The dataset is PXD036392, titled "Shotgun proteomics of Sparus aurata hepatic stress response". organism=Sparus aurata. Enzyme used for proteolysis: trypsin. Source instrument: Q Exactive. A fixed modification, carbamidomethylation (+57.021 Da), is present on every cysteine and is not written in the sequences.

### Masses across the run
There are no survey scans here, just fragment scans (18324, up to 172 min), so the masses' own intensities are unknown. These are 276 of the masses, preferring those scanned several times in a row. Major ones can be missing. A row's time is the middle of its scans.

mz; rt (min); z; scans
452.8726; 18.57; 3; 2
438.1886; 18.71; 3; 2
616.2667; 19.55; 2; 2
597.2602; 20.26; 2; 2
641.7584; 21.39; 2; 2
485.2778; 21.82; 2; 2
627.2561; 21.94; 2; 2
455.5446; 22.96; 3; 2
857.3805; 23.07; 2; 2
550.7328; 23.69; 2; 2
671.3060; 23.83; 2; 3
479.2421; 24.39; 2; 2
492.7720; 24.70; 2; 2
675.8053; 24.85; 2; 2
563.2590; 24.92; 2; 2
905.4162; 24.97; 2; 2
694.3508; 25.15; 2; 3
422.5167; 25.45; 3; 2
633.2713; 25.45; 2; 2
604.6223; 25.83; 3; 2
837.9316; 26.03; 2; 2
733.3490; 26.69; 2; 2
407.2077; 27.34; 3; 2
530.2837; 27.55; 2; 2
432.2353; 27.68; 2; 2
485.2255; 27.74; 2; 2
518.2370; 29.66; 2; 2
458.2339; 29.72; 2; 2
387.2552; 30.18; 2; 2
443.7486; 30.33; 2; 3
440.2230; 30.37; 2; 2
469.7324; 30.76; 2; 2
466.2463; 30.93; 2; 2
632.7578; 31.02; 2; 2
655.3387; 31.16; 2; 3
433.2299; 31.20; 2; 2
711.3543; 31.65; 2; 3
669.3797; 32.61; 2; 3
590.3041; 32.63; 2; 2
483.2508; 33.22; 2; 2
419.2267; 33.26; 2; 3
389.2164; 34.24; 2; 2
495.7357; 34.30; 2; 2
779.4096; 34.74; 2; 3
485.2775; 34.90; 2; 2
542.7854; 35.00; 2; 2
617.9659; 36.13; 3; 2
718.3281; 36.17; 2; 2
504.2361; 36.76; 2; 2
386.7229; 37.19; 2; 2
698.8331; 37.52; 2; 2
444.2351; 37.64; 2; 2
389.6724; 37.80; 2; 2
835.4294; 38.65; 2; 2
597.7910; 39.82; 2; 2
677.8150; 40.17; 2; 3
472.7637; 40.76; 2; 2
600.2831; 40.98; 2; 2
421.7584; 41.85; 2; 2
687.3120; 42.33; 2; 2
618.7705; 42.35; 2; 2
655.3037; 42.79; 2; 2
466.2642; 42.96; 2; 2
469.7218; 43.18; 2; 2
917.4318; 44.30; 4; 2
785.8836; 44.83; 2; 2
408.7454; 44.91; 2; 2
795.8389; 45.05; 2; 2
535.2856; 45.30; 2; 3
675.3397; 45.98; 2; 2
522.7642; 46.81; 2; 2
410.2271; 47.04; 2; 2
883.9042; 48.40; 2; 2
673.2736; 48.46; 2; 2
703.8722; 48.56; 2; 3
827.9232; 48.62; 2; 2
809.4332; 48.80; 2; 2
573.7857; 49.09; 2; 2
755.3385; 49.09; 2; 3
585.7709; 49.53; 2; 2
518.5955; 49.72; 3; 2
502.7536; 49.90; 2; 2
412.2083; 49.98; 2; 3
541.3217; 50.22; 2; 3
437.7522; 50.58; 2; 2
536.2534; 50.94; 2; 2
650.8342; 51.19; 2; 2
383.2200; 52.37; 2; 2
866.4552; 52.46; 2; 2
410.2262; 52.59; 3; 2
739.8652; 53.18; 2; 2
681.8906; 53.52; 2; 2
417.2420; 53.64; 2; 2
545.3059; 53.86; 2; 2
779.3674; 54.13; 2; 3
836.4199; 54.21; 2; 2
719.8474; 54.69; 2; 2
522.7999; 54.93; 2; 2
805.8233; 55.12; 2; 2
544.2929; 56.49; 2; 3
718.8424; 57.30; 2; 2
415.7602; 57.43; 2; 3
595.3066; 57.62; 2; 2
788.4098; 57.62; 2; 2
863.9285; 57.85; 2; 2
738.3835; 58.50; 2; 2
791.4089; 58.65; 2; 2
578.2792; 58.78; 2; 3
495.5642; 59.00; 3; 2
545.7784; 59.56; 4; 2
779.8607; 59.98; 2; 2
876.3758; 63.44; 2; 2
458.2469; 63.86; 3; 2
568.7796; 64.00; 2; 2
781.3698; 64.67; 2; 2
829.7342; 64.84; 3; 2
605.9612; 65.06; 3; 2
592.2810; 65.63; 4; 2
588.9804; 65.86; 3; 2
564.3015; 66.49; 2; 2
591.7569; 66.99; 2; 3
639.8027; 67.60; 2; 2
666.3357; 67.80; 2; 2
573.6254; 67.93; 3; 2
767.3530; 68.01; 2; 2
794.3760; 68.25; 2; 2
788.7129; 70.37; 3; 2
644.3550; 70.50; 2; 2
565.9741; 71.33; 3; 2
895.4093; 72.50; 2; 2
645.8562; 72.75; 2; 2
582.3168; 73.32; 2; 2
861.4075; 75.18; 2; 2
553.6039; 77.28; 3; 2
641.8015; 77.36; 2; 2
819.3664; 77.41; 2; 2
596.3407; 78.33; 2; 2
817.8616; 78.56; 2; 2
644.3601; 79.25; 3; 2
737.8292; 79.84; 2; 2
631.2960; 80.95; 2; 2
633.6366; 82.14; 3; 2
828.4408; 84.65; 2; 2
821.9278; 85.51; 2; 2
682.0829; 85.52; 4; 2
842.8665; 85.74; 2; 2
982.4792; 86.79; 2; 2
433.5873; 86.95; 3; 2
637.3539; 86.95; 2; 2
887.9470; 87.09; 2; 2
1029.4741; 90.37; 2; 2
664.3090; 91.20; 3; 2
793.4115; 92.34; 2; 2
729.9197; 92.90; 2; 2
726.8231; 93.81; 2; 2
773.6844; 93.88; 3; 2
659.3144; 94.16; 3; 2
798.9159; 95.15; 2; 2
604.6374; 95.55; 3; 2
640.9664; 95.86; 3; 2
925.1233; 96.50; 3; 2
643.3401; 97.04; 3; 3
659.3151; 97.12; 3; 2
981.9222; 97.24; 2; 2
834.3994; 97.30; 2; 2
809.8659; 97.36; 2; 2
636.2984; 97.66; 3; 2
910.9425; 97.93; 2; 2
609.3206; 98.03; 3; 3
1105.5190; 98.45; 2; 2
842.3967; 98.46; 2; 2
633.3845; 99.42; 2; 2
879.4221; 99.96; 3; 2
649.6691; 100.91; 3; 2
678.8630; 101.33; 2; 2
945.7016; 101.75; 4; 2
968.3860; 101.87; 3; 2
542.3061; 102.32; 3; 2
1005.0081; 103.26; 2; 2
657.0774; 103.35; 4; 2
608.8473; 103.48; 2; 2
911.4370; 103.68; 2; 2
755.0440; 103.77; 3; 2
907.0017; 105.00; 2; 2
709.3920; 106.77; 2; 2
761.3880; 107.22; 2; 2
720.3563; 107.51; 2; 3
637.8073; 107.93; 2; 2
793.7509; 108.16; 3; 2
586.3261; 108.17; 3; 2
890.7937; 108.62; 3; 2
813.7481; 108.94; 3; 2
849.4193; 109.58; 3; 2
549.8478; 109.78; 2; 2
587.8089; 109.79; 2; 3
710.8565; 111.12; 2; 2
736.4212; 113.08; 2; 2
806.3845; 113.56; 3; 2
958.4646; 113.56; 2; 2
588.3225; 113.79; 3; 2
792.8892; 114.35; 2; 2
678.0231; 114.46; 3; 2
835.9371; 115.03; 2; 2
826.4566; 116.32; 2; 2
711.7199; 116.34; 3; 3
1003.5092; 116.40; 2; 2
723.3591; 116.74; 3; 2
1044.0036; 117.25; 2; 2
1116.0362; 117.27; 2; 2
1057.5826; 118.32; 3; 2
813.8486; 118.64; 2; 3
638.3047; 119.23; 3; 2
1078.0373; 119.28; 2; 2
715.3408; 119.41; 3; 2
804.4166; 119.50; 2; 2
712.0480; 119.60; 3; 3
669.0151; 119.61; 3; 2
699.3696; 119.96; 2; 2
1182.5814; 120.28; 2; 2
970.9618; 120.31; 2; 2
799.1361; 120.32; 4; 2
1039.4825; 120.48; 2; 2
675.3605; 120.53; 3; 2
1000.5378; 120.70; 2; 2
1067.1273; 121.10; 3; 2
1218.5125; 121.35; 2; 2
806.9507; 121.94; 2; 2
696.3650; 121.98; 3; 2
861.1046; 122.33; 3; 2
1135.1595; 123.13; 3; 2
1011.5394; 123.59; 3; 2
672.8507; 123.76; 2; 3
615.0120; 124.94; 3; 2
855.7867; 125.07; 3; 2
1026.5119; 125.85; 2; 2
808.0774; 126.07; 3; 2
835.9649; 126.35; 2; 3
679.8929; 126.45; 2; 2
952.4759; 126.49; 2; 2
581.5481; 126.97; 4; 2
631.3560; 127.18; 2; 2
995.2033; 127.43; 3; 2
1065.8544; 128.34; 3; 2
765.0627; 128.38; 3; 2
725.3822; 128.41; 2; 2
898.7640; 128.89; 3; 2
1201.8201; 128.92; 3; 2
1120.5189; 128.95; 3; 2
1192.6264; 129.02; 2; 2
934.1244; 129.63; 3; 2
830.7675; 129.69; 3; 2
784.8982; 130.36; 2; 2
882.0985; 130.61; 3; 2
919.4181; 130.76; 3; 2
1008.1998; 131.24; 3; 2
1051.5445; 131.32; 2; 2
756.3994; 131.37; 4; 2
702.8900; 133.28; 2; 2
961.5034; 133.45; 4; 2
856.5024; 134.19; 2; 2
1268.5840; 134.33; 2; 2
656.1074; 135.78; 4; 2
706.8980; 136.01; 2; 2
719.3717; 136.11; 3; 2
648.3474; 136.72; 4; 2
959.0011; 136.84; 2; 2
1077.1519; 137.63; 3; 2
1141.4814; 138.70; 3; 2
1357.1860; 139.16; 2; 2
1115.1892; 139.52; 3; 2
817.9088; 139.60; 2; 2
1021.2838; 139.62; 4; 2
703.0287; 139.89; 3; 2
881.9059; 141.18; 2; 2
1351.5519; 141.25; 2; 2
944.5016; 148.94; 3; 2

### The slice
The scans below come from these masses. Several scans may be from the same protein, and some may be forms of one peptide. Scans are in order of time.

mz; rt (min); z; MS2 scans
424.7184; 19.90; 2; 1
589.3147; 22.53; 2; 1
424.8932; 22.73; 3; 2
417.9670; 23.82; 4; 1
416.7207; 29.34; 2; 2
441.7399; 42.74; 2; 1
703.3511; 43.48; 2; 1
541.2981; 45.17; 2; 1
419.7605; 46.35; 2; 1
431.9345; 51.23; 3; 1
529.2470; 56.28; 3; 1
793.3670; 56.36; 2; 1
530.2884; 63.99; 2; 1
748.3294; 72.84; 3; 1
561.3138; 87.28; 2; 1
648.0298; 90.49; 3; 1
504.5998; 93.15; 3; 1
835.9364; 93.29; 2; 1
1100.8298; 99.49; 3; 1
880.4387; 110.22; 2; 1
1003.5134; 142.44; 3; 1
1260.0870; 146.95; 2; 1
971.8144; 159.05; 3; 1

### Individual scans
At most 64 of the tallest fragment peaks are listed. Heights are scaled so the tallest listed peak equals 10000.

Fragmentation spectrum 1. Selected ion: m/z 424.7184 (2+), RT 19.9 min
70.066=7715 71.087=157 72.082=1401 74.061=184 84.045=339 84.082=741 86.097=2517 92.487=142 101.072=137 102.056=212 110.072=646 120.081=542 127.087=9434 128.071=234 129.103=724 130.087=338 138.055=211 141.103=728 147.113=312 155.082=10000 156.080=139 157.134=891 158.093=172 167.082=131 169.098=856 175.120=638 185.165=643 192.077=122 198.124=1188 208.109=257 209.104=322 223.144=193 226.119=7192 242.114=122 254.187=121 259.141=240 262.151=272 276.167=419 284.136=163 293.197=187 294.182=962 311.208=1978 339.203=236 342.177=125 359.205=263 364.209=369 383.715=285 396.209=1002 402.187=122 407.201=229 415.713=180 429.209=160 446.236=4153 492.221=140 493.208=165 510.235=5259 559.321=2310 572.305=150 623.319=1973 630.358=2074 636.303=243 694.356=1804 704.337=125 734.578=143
Assignment: GPAISM[Oxidation]TR 99%
Annotated peaks: imm(P) = 70.066, imm(T) = 74.061, imm(L/I) = 86.097, a2+ = 127.087, internal-PA-CO = 141.103, b2+ = 155.082, y1-NH3+ = 158.093, internal-PA = 169.098, y1+ = 175.120, a3+ = 198.124, b3-H2O+ = 208.109, b3+ = 226.119, y2-NH3+ = 259.141, y2+ = 276.167, a4+ = 311.208, b4+ = 339.203, y3-CH4SO+ = 359.205, y7-CH4SO++ = 364.209, y7++ = 396.209, precursor-H2O++ = 415.713, y4-CH4SO+ = 446.236, y4-H2O+ = 492.221, y4-NH3+ = 493.208, y4+ = 510.235, y5-CH4SO+ = 559.321, y5+ = 623.319, y6-CH4SO+ = 630.358, y6+ = 694.356

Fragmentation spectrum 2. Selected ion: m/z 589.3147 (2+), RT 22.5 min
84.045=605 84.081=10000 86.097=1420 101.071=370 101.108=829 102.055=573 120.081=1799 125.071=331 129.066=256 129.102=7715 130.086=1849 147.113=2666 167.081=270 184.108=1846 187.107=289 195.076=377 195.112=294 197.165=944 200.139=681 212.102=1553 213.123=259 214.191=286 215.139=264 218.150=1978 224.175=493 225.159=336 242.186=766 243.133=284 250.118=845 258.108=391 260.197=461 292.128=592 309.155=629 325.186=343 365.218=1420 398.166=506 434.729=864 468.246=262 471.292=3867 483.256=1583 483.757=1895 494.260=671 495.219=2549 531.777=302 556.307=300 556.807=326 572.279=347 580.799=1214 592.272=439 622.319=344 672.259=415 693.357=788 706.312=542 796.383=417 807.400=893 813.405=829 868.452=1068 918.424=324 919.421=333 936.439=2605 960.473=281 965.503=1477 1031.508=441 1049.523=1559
Assignment: KLENAQEFAK 99%
Annotated peaks: imm(E-H2O) = 84.045, imm(K-NH3) = 84.081, imm(L/I) = 86.097, imm(Q) = 101.071, a1+ = 101.108, imm(E) = 102.055, imm(F) = 120.081, y1-H2O+ = 129.102, y1-NH3+ = 130.086, y1+ = 147.113, y2-H2O+ = 200.139, a2+ = 214.191, y2+ = 218.150, b2-H2O+ = 224.175, b2-NH3+ = 225.159, b2+ = 242.186, y3+ = 365.218, b4-NH3+ = 468.246, y4+ = 494.260, b5+ = 556.307, precursor-NH3++ = 580.799, y5+ = 622.319, y6+ = 693.357, b7-NH3+ = 796.383, y7+ = 807.400, b7+ = 813.405, y8-H2O+ = 918.424, y8-NH3+ = 919.421, y8+ = 936.439, b8+ = 960.473, b9+ = 1031.508, y9+ = 1049.523

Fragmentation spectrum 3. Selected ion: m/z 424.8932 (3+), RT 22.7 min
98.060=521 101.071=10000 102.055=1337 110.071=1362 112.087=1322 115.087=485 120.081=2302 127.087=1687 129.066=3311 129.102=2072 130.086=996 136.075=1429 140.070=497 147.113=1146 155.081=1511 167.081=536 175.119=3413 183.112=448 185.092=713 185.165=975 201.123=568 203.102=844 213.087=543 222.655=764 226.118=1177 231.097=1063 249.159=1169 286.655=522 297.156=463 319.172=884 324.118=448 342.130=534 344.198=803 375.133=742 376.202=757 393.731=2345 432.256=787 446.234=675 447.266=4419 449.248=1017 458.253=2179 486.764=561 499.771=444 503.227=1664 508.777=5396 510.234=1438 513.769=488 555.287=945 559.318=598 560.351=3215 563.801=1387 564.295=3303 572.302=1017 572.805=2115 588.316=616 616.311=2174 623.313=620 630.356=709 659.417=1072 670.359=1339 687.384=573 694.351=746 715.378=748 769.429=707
Assignment: GAQTEVNELRR 99%
Annotated peaks: a2+ = 101.071, imm(E) = 102.055, imm(R-NH3) = 112.087, b2+ = 129.066, y1+ = 175.119, internal-TE-CO = 203.102, internal-TE-H2O = 213.087, y3++ = 222.655, internal-TE = 231.097, y5++ = 344.198, y6++ = 393.731, y7-H2O++ = 449.248, y7++ = 458.253, y8-H2O++ = 499.771, y8++ = 508.777, y9-H2O++ = 563.801, y9-NH3++ = 564.295, y9++ = 572.805, y5-NH3+ = 670.359, y5+ = 687.384, y6-NH3+ = 769.429

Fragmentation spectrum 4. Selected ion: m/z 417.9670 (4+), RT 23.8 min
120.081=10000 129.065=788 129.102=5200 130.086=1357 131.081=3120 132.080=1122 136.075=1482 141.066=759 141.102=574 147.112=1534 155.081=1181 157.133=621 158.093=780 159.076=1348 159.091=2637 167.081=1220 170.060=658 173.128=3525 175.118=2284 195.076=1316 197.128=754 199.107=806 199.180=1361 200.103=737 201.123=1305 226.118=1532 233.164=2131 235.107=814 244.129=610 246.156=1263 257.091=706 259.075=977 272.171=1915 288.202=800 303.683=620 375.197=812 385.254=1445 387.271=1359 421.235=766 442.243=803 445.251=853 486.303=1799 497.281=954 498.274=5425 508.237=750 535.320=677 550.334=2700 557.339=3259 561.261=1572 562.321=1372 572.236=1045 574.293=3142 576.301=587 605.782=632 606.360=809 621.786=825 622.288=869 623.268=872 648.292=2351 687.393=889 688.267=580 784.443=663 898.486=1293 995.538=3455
Assignment: ASGTNDKPGGPHYVLR 99%
Annotated peaks: a2+ = 131.081, imm(Y) = 136.075, b2-H2O+ = 141.066, y1-NH3+ = 158.093, b2+ = 159.076, y1+ = 175.118, y2+ = 288.202, y3+ = 387.271, y7++ = 421.235, y9++ = 498.274, y4+ = 550.334, y10++ = 562.321, y5+ = 687.393, y6+ = 784.443, y8+ = 898.486, y9+ = 995.538

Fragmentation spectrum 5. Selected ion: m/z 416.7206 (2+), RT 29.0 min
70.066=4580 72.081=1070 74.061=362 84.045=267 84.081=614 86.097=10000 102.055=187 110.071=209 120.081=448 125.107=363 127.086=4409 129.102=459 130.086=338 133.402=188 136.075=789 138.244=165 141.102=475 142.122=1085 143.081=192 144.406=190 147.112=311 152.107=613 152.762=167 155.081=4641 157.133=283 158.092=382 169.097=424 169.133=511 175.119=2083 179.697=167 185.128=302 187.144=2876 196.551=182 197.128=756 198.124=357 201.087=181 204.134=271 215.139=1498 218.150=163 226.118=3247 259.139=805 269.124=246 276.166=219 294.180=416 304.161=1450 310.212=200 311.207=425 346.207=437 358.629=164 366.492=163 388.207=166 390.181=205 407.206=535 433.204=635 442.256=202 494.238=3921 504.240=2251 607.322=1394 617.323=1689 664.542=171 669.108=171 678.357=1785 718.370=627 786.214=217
Against scan 1, the neutral mass is about 16.00 Da lighter. The peaks in common include scan 1's b2+, b3+, y1+ and y2+. Shifted by that mass, divided by the ion's charge: that scan's y4+ to 494.238, y5+ to 607.322, y6+ to 678.357, y7++ to 388.207.
Assignment: GPAISMTR 99%
Annotated peaks: imm(P) = 70.066, imm(T) = 74.061, imm(L/I) = 86.097, a2+ = 127.086, internal-PA-CO = 141.102, b2+ = 155.081, internal-AI-CO = 157.133, y1-NH3+ = 158.092, internal-PA = 169.097, y1+ = 175.119, internal-AI = 185.128, a3+ = 198.124, b3+ = 226.118, y2-NH3+ = 259.139, y2+ = 276.166, y5++ = 304.161, y7++ = 388.207, y3-NH3+ = 390.181, y3+ = 407.206, y4+ = 494.238, y5+ = 607.322, y6+ = 678.357

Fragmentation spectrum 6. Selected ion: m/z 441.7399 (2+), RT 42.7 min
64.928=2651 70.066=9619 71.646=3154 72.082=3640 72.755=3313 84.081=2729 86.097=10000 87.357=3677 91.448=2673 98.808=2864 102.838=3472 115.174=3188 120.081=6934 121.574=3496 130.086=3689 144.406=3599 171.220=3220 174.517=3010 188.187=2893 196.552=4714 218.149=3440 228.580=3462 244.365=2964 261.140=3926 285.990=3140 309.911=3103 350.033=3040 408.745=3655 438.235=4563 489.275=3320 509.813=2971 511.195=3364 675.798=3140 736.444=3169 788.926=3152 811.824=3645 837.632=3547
Assignment: TPFVGYAK 90%
Annotated peaks: imm(P) = 70.066, imm(V) = 72.082, imm(K-NH3) = 84.081, imm(F) = 120.081, y1-NH3+ = 130.086, y2+ = 218.149, y4+ = 438.235

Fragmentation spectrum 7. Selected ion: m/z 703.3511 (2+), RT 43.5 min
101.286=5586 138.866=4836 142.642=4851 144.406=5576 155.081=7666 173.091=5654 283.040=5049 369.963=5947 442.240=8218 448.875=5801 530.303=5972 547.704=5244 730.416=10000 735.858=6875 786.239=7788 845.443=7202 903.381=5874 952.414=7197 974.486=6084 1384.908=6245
Assignment: ATSTAEDSLNQIR 90%
Annotated peaks: b2-H2O+ = 155.081, b2+ = 173.091, y4+ = 530.303, y6+ = 730.416, y7+ = 845.443, y8+ = 974.486

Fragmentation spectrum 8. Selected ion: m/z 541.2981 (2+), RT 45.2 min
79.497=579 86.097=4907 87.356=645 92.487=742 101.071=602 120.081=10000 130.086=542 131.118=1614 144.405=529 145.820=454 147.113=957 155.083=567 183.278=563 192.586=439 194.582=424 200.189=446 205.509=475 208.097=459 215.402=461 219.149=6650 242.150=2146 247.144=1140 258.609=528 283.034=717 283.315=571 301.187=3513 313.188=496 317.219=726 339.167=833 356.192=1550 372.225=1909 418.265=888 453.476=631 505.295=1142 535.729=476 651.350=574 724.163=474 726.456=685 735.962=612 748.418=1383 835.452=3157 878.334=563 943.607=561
Assignment: VFSGSVSTGLK 99%
Annotated peaks: imm(L/I) = 86.097, imm(F) = 120.081, y1-NH3+ = 130.086, y1+ = 147.113, a2+ = 219.149, b2+ = 247.144, y3+ = 317.219, y4+ = 418.265, y5+ = 505.295, y8+ = 748.418, y9+ = 835.452

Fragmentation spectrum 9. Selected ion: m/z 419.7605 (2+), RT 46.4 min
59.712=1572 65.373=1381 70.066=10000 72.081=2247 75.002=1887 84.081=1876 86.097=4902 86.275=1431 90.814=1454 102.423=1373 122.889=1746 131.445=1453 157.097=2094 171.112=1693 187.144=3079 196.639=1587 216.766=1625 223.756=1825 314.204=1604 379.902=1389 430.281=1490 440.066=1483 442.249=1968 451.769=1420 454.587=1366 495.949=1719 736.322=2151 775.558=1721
Assignment: ILSLHQK 60%
Annotated peaks: imm(K-NH3) = 84.081, imm(L/I) = 86.097, b3+ = 314.204

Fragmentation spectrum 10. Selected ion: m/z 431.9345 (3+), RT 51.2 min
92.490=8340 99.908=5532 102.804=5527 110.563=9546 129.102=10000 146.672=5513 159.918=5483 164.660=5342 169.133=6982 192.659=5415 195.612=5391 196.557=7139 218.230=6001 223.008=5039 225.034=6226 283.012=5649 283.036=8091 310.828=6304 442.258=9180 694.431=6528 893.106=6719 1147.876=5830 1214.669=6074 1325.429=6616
Assignment: KEQGLVAKVPPK 60%
Annotated peaks: y1-H2O+ = 129.102

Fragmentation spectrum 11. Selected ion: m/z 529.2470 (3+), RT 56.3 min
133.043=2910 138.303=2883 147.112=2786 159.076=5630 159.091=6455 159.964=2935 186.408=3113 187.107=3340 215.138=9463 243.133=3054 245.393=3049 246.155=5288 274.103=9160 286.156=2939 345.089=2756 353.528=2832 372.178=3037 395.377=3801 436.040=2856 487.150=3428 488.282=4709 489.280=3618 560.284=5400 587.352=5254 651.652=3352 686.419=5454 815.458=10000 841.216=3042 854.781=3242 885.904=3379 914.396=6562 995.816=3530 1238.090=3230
Assignment: TGDVWLGCHPNAMK 90%
Annotated peaks: imm(C(cam)) = 133.043, y1+ = 147.112, b2+ = 159.076, imm(W) = 159.091, b3+ = 274.103, y5+ = 560.284, y8+ = 914.396
Apparently also in the isolation window: IEEVVLEAR (2+, m/z 529.30): b2+ = 243.133, y2+ = 246.155, b3+ = 372.178, y4+ = 488.282, y5+ = 587.352, y6+ = 686.419, y7+ = 815.458

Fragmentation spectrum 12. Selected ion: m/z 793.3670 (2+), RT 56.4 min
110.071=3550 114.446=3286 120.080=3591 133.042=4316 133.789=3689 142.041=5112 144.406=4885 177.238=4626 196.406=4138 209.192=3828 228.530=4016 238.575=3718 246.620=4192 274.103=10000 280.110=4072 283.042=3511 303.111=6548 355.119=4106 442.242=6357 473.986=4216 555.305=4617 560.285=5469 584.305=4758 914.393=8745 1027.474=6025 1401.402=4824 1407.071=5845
The same neutral mass as scan 11, in a different charge state and at about the same time. Recurring here: scan 11's b3+, y5+ and y8+.
Assignment: TGDVWLGCHPNAMK 90%
Annotated peaks: imm(H) = 110.071, imm(C(cam)) = 133.042, b3+ = 274.103, internal-GCH = 355.119, y5+ = 560.285, y8+ = 914.393, y9+ = 1027.474

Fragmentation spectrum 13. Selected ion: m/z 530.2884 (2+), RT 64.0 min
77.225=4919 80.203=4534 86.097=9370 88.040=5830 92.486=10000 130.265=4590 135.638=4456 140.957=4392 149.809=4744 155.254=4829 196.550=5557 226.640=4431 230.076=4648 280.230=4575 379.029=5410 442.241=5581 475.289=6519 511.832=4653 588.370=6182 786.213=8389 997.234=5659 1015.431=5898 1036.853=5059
Assignment: NDEILQSLK 90%
Annotated peaks: imm(L/I) = 86.097, imm(D) = 88.040, b2+ = 230.076, y4+ = 475.289, y5+ = 588.370

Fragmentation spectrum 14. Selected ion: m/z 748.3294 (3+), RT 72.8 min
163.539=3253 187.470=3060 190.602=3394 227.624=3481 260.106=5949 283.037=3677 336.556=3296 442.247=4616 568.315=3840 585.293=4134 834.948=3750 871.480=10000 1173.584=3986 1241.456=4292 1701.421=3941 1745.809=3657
Assignment: VCECYGATEGNMGFVNHIGK 90%
Annotated peaks: b2+ = 260.106, y5+ = 568.315, y8+ = 871.480, y11+ = 1173.584, b11+ = 1241.456

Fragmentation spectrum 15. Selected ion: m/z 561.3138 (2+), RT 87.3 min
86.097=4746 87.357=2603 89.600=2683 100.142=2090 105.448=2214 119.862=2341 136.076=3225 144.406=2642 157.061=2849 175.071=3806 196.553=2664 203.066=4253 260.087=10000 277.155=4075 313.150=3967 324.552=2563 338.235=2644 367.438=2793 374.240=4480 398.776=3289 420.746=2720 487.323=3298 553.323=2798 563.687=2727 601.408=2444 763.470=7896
Assignment: SDGVYIINLK 99%
Annotated peaks: imm(L/I) = 86.097, imm(Y) = 136.076, a2+ = 175.071, b2+ = 203.066, b3+ = 260.087, internal-YI = 277.155, y3+ = 374.240, y4+ = 487.323, y6+ = 763.470

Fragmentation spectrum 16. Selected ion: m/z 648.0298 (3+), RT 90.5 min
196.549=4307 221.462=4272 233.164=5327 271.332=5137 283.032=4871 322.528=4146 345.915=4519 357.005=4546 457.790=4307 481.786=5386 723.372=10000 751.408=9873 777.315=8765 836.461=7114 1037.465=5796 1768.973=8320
Assignment: [Acetyl]-ARPEQVLLLEPQHELK 60%
Annotated peaks: b6+ = 723.372, y6+ = 751.408, b7+ = 836.461

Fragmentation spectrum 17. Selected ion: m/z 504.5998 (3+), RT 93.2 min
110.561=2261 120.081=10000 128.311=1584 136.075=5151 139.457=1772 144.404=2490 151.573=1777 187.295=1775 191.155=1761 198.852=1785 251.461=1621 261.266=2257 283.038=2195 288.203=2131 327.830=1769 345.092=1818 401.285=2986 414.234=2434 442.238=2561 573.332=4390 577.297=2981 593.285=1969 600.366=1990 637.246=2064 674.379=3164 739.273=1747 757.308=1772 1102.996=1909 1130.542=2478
Assignment: KGDLYFNTGDLLR 99%
Annotated peaks: imm(F) = 120.081, imm(Y) = 136.075, y2+ = 288.203, y3+ = 401.285, b4+ = 414.234, y5+ = 573.332, b5+ = 577.297, y6+ = 674.379

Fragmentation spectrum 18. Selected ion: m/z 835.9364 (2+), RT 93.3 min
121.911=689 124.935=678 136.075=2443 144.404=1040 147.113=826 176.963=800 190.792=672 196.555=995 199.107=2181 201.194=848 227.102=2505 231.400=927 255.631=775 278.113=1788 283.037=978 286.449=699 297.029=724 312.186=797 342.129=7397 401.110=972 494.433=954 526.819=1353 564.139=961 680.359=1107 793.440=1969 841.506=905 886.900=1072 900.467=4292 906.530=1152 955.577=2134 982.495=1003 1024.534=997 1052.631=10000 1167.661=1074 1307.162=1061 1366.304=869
Assignment: YNPEDPPGSEVILIK 90%
Annotated peaks: imm(Y) = 136.075, y1+ = 147.113, b2+ = 278.113, internal-PED = 342.129, y10++ = 526.819, y8-NH3+ = 841.506, y9+ = 955.577, y10+ = 1052.631, y11+ = 1167.661

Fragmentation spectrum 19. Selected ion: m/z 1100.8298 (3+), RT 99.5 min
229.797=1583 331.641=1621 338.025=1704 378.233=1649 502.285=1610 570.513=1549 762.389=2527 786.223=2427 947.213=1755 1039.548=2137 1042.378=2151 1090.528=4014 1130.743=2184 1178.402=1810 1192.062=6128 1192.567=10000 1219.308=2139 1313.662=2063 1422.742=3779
Assignment: no confident match

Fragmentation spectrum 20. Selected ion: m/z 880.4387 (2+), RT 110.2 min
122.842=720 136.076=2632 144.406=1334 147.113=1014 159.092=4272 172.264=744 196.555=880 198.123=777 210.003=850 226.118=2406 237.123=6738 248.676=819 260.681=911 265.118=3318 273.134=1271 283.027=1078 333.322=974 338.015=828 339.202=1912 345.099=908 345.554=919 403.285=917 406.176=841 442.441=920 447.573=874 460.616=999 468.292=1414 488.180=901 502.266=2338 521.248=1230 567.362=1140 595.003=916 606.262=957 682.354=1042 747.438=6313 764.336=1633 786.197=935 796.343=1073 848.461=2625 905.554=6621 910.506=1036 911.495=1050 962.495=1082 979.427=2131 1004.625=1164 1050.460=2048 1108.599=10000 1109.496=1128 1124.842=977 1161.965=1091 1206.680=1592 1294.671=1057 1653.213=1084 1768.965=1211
Assignment: TYSNWPTYPQLYVK 90%
Annotated peaks: imm(Y) = 136.076, y1+ = 147.113, imm(W) = 159.092, a2+ = 237.123, b2+ = 265.118, internal-PQL = 339.202, internal-YPQL = 502.266, y6+ = 747.438, y7+ = 910.506, y9+ = 1108.599, y10+ = 1294.671

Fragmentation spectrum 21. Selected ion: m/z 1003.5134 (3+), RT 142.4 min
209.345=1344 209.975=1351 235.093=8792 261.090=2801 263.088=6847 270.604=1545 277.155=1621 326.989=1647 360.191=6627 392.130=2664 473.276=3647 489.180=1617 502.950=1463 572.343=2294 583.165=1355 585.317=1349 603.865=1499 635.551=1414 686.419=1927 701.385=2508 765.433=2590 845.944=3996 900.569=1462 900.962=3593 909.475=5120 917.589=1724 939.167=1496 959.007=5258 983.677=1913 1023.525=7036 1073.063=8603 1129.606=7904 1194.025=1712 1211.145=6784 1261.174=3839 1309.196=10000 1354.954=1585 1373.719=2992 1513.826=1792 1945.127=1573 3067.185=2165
Assignment: MMEPVYLVEVQCPASAVGGIYGVLNRR 90%
Annotated peaks: a2+ = 235.093, internal-ME = 261.090, b2+ = 263.088, internal-YL = 277.155, internal-PVY = 360.191, b3+ = 392.130, internal-PVYL = 473.276, b4+ = 489.180, internal-PVYLV = 572.343, internal-PVYLVE = 701.385, y15++ = 765.433, y17-NH3++ = 900.962, y17++ = 909.475, y18++ = 959.007, y19++ = 1023.525, y20++ = 1073.063, y21++ = 1129.606, y22++ = 1211.145, y24++ = 1309.196, y25++ = 1373.719

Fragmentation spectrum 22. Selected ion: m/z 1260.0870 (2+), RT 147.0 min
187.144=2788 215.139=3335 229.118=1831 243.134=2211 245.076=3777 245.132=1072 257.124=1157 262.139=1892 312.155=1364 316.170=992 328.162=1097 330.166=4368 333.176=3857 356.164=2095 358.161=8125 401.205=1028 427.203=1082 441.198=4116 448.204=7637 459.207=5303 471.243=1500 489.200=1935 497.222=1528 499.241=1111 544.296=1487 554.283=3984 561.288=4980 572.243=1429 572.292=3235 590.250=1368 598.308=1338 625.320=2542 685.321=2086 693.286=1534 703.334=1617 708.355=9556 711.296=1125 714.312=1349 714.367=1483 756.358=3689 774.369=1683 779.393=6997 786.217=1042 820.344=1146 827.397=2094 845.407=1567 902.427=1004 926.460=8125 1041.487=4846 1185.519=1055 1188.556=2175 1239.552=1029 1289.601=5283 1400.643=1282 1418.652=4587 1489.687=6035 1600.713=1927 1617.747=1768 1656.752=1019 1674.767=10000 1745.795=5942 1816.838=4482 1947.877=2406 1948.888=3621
Assignment: TLDELMAAGQAETFDFAFIDADK 99%
Annotated peaks: a2+ = 187.144, b2+ = 215.139, internal-LD = 229.118, internal-EL = 243.134, internal-DE = 245.076, internal-LM = 245.132, internal-AGQ = 257.124, y2+ = 262.139, b3-H2O+ = 312.155, internal-LMA = 316.170, internal-AAGQ = 328.162, b3+ = 330.166, y3+ = 333.176, internal-LDE = 358.161, b4-H2O+ = 441.198, y4+ = 448.204, b4+ = 459.207, internal-LDEL = 471.243, internal-DELM = 489.200, a5+ = 544.296, b5-H2O+ = 554.283, y5+ = 561.288, b5+ = 572.292, b6-H2O+ = 685.321, b6+ = 703.334, y6+ = 708.355, b7-H2O+ = 756.358, b7+ = 774.369, y7+ = 779.393, b8-H2O+ = 827.397, b8+ = 845.407, b9+ = 902.427, y8+ = 926.460, y9+ = 1041.487, y10+ = 1188.556, y11+ = 1289.601, y12-H2O+ = 1400.643, y12+ = 1418.652, y13+ = 1489.687, y14-NH3+ = 1600.713, y14+ = 1617.747, y15-H2O+ = 1656.752, y15+ = 1674.767, y16+ = 1745.795, y17+ = 1816.838, y18+ = 1947.877, y18+ isotope = 1948.888

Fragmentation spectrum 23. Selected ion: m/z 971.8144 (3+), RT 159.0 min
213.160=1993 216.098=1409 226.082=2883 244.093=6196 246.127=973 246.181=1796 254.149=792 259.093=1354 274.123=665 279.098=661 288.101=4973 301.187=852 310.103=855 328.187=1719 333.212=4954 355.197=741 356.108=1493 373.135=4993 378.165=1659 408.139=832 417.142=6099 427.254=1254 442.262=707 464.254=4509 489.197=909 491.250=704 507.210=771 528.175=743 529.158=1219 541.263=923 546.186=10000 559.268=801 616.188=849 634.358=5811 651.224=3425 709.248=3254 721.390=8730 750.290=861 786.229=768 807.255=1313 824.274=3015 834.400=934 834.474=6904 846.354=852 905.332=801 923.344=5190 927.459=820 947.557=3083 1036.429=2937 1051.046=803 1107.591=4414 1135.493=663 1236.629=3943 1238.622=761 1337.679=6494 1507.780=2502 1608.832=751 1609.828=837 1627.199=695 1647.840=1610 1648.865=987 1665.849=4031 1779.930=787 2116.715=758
Assignment: [Acetyl]-MNEEYDVIVLGTGLTECILSGIMSVK 99%
Annotated peaks: internal-VI = 213.160, internal-GTG = 216.098, internal-NE-H2O = 226.082, internal-NE = 244.093, internal-CI-CO = 246.127, y2+ = 246.181, internal-EE = 259.093, internal-CI = 274.123, internal-YD = 279.098, b2+ = 288.101, internal-DVI = 328.187, y3+ = 333.212, internal-NEE = 373.135, internal-YDV = 378.165, internal-EYD = 408.139, b3+ = 417.142, internal-DVIV = 427.254, y4+ = 464.254, internal-YDVI = 491.250, internal-EYDV = 507.210, b4-H2O+ = 528.175, b4-NH3+ = 529.158, b4+ = 546.186, y6+ = 634.358, b5+ = 709.248, y7+ = 721.390, b6-NH3+ = 807.255, b6+ = 824.274, y8+ = 834.474, b7-H2O+ = 905.332, b7+ = 923.344, y9+ = 947.557, b8+ = 1036.429, y10+ = 1107.591, b9+ = 1135.493, y11+ = 1236.629, y12+ = 1337.679, y14+ = 1507.780, y15+ = 1608.832, y15+ isotope = 1609.828, y16-H2O+ = 1647.840, y16+ = 1665.849

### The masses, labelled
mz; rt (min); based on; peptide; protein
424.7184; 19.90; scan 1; GPAISM[Oxidation]TR; Keratin 18a, tandem duplicate 1 (A0A671U6B7) (or a close relative)
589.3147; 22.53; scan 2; KLENAQEFAK; Trans-1,2-dihydrobenzene-1,2-diol dehydrogenase (A0A671VNL1)
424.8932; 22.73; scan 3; GAQTEVNELRR; Keratin 18a, tandem duplicate 1 (A0A671U6B7) (or a close relative)
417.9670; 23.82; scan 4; ASGTNDKPGGPHYVLR; ALDH4A1
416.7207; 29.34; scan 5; GPAISMTR; Keratin 18a, tandem duplicate 1 (A0A671U6B7) (or a close relative)
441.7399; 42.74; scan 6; TPFVGYAK; long-chain-fatty-acid--CoA ligase (A0A671XXF9)
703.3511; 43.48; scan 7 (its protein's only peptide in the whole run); ATSTAEDSLNQIR; Apolipoprotein A-IV (A0A671Z2I7) (rests on one peptide)
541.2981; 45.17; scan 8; VFSGSVSTGLK; EEF2
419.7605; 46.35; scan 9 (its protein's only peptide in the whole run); ILSLHQK (uncertain); calcium/calmodulin-dependent protein kinase (A0A671UTH1), if the peptide is right (rests on one peptide)
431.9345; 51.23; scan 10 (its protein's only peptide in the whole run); KEQGLVAKVPPK (uncertain); CACNA1C, if the peptide is right (rests on one peptide)
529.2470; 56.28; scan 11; TGDVWLGCHPNAMK; Paraoxonase (A0A671TVX3)
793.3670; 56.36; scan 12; TGDVWLGCHPNAMK; Paraoxonase (A0A671TVX3)
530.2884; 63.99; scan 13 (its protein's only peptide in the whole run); NDEILQSLK; Uncharacterized protein (A0ACD6B6X9) (rests on one peptide)
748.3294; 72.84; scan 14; VCECYGATEGNMGFVNHIGK; long-chain-fatty-acid--CoA ligase (A0A671XXF9)
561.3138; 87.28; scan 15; SDGVYIINLK; rpsa
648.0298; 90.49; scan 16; [Acetyl]-ARPEQVLLLEPQHELK (uncertain); VAPB, if the peptide is right
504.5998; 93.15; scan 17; KGDLYFNTGDLLR; long-chain-fatty-acid--CoA ligase (A0A671VW23)
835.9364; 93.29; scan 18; YNPEDPPGSEVILIK; Paraoxonase (A0A671TVX3)
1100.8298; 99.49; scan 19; unknown; -
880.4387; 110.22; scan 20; TYSNWPTYPQLYVK; GLRX3
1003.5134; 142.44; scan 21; MMEPVYLVEVQCPASAVGGIYGVLNRR; EEF2
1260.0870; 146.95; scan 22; TLDELMAAGQAETFDFAFIDADK; COMTD1
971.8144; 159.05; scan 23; [Acetyl]-MNEEYDVIVLGTGLTECILSGIMSVK; GDI2

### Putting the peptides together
- Scans 1, 3 and 5: 2 peptides of Keratin 18a, tandem duplicate 1 (LOC115585319, A0A671U6B7). These scans cover residues 16-23 and 292-302 of its 427 residues.
- Scans 6 and 14: 2 peptides of long-chain-fatty-acid--CoA ligase (LOC115579707, A0A671XXF9). These scans cover residues 360-379 and 435-442 of its 621 residues.
- Scans 8 and 21: 2 peptides of Elongation factor 2 (EEF2, A0A671UK57). These scans cover residues 418-428 and 742-768 of its 860 residues.
- Scans 11, 12 and 18: 2 peptides of Paraoxonase (LOC115567495, A0A671TVX3). These scans cover residues 277-290 and 294-308 of its 356 residues.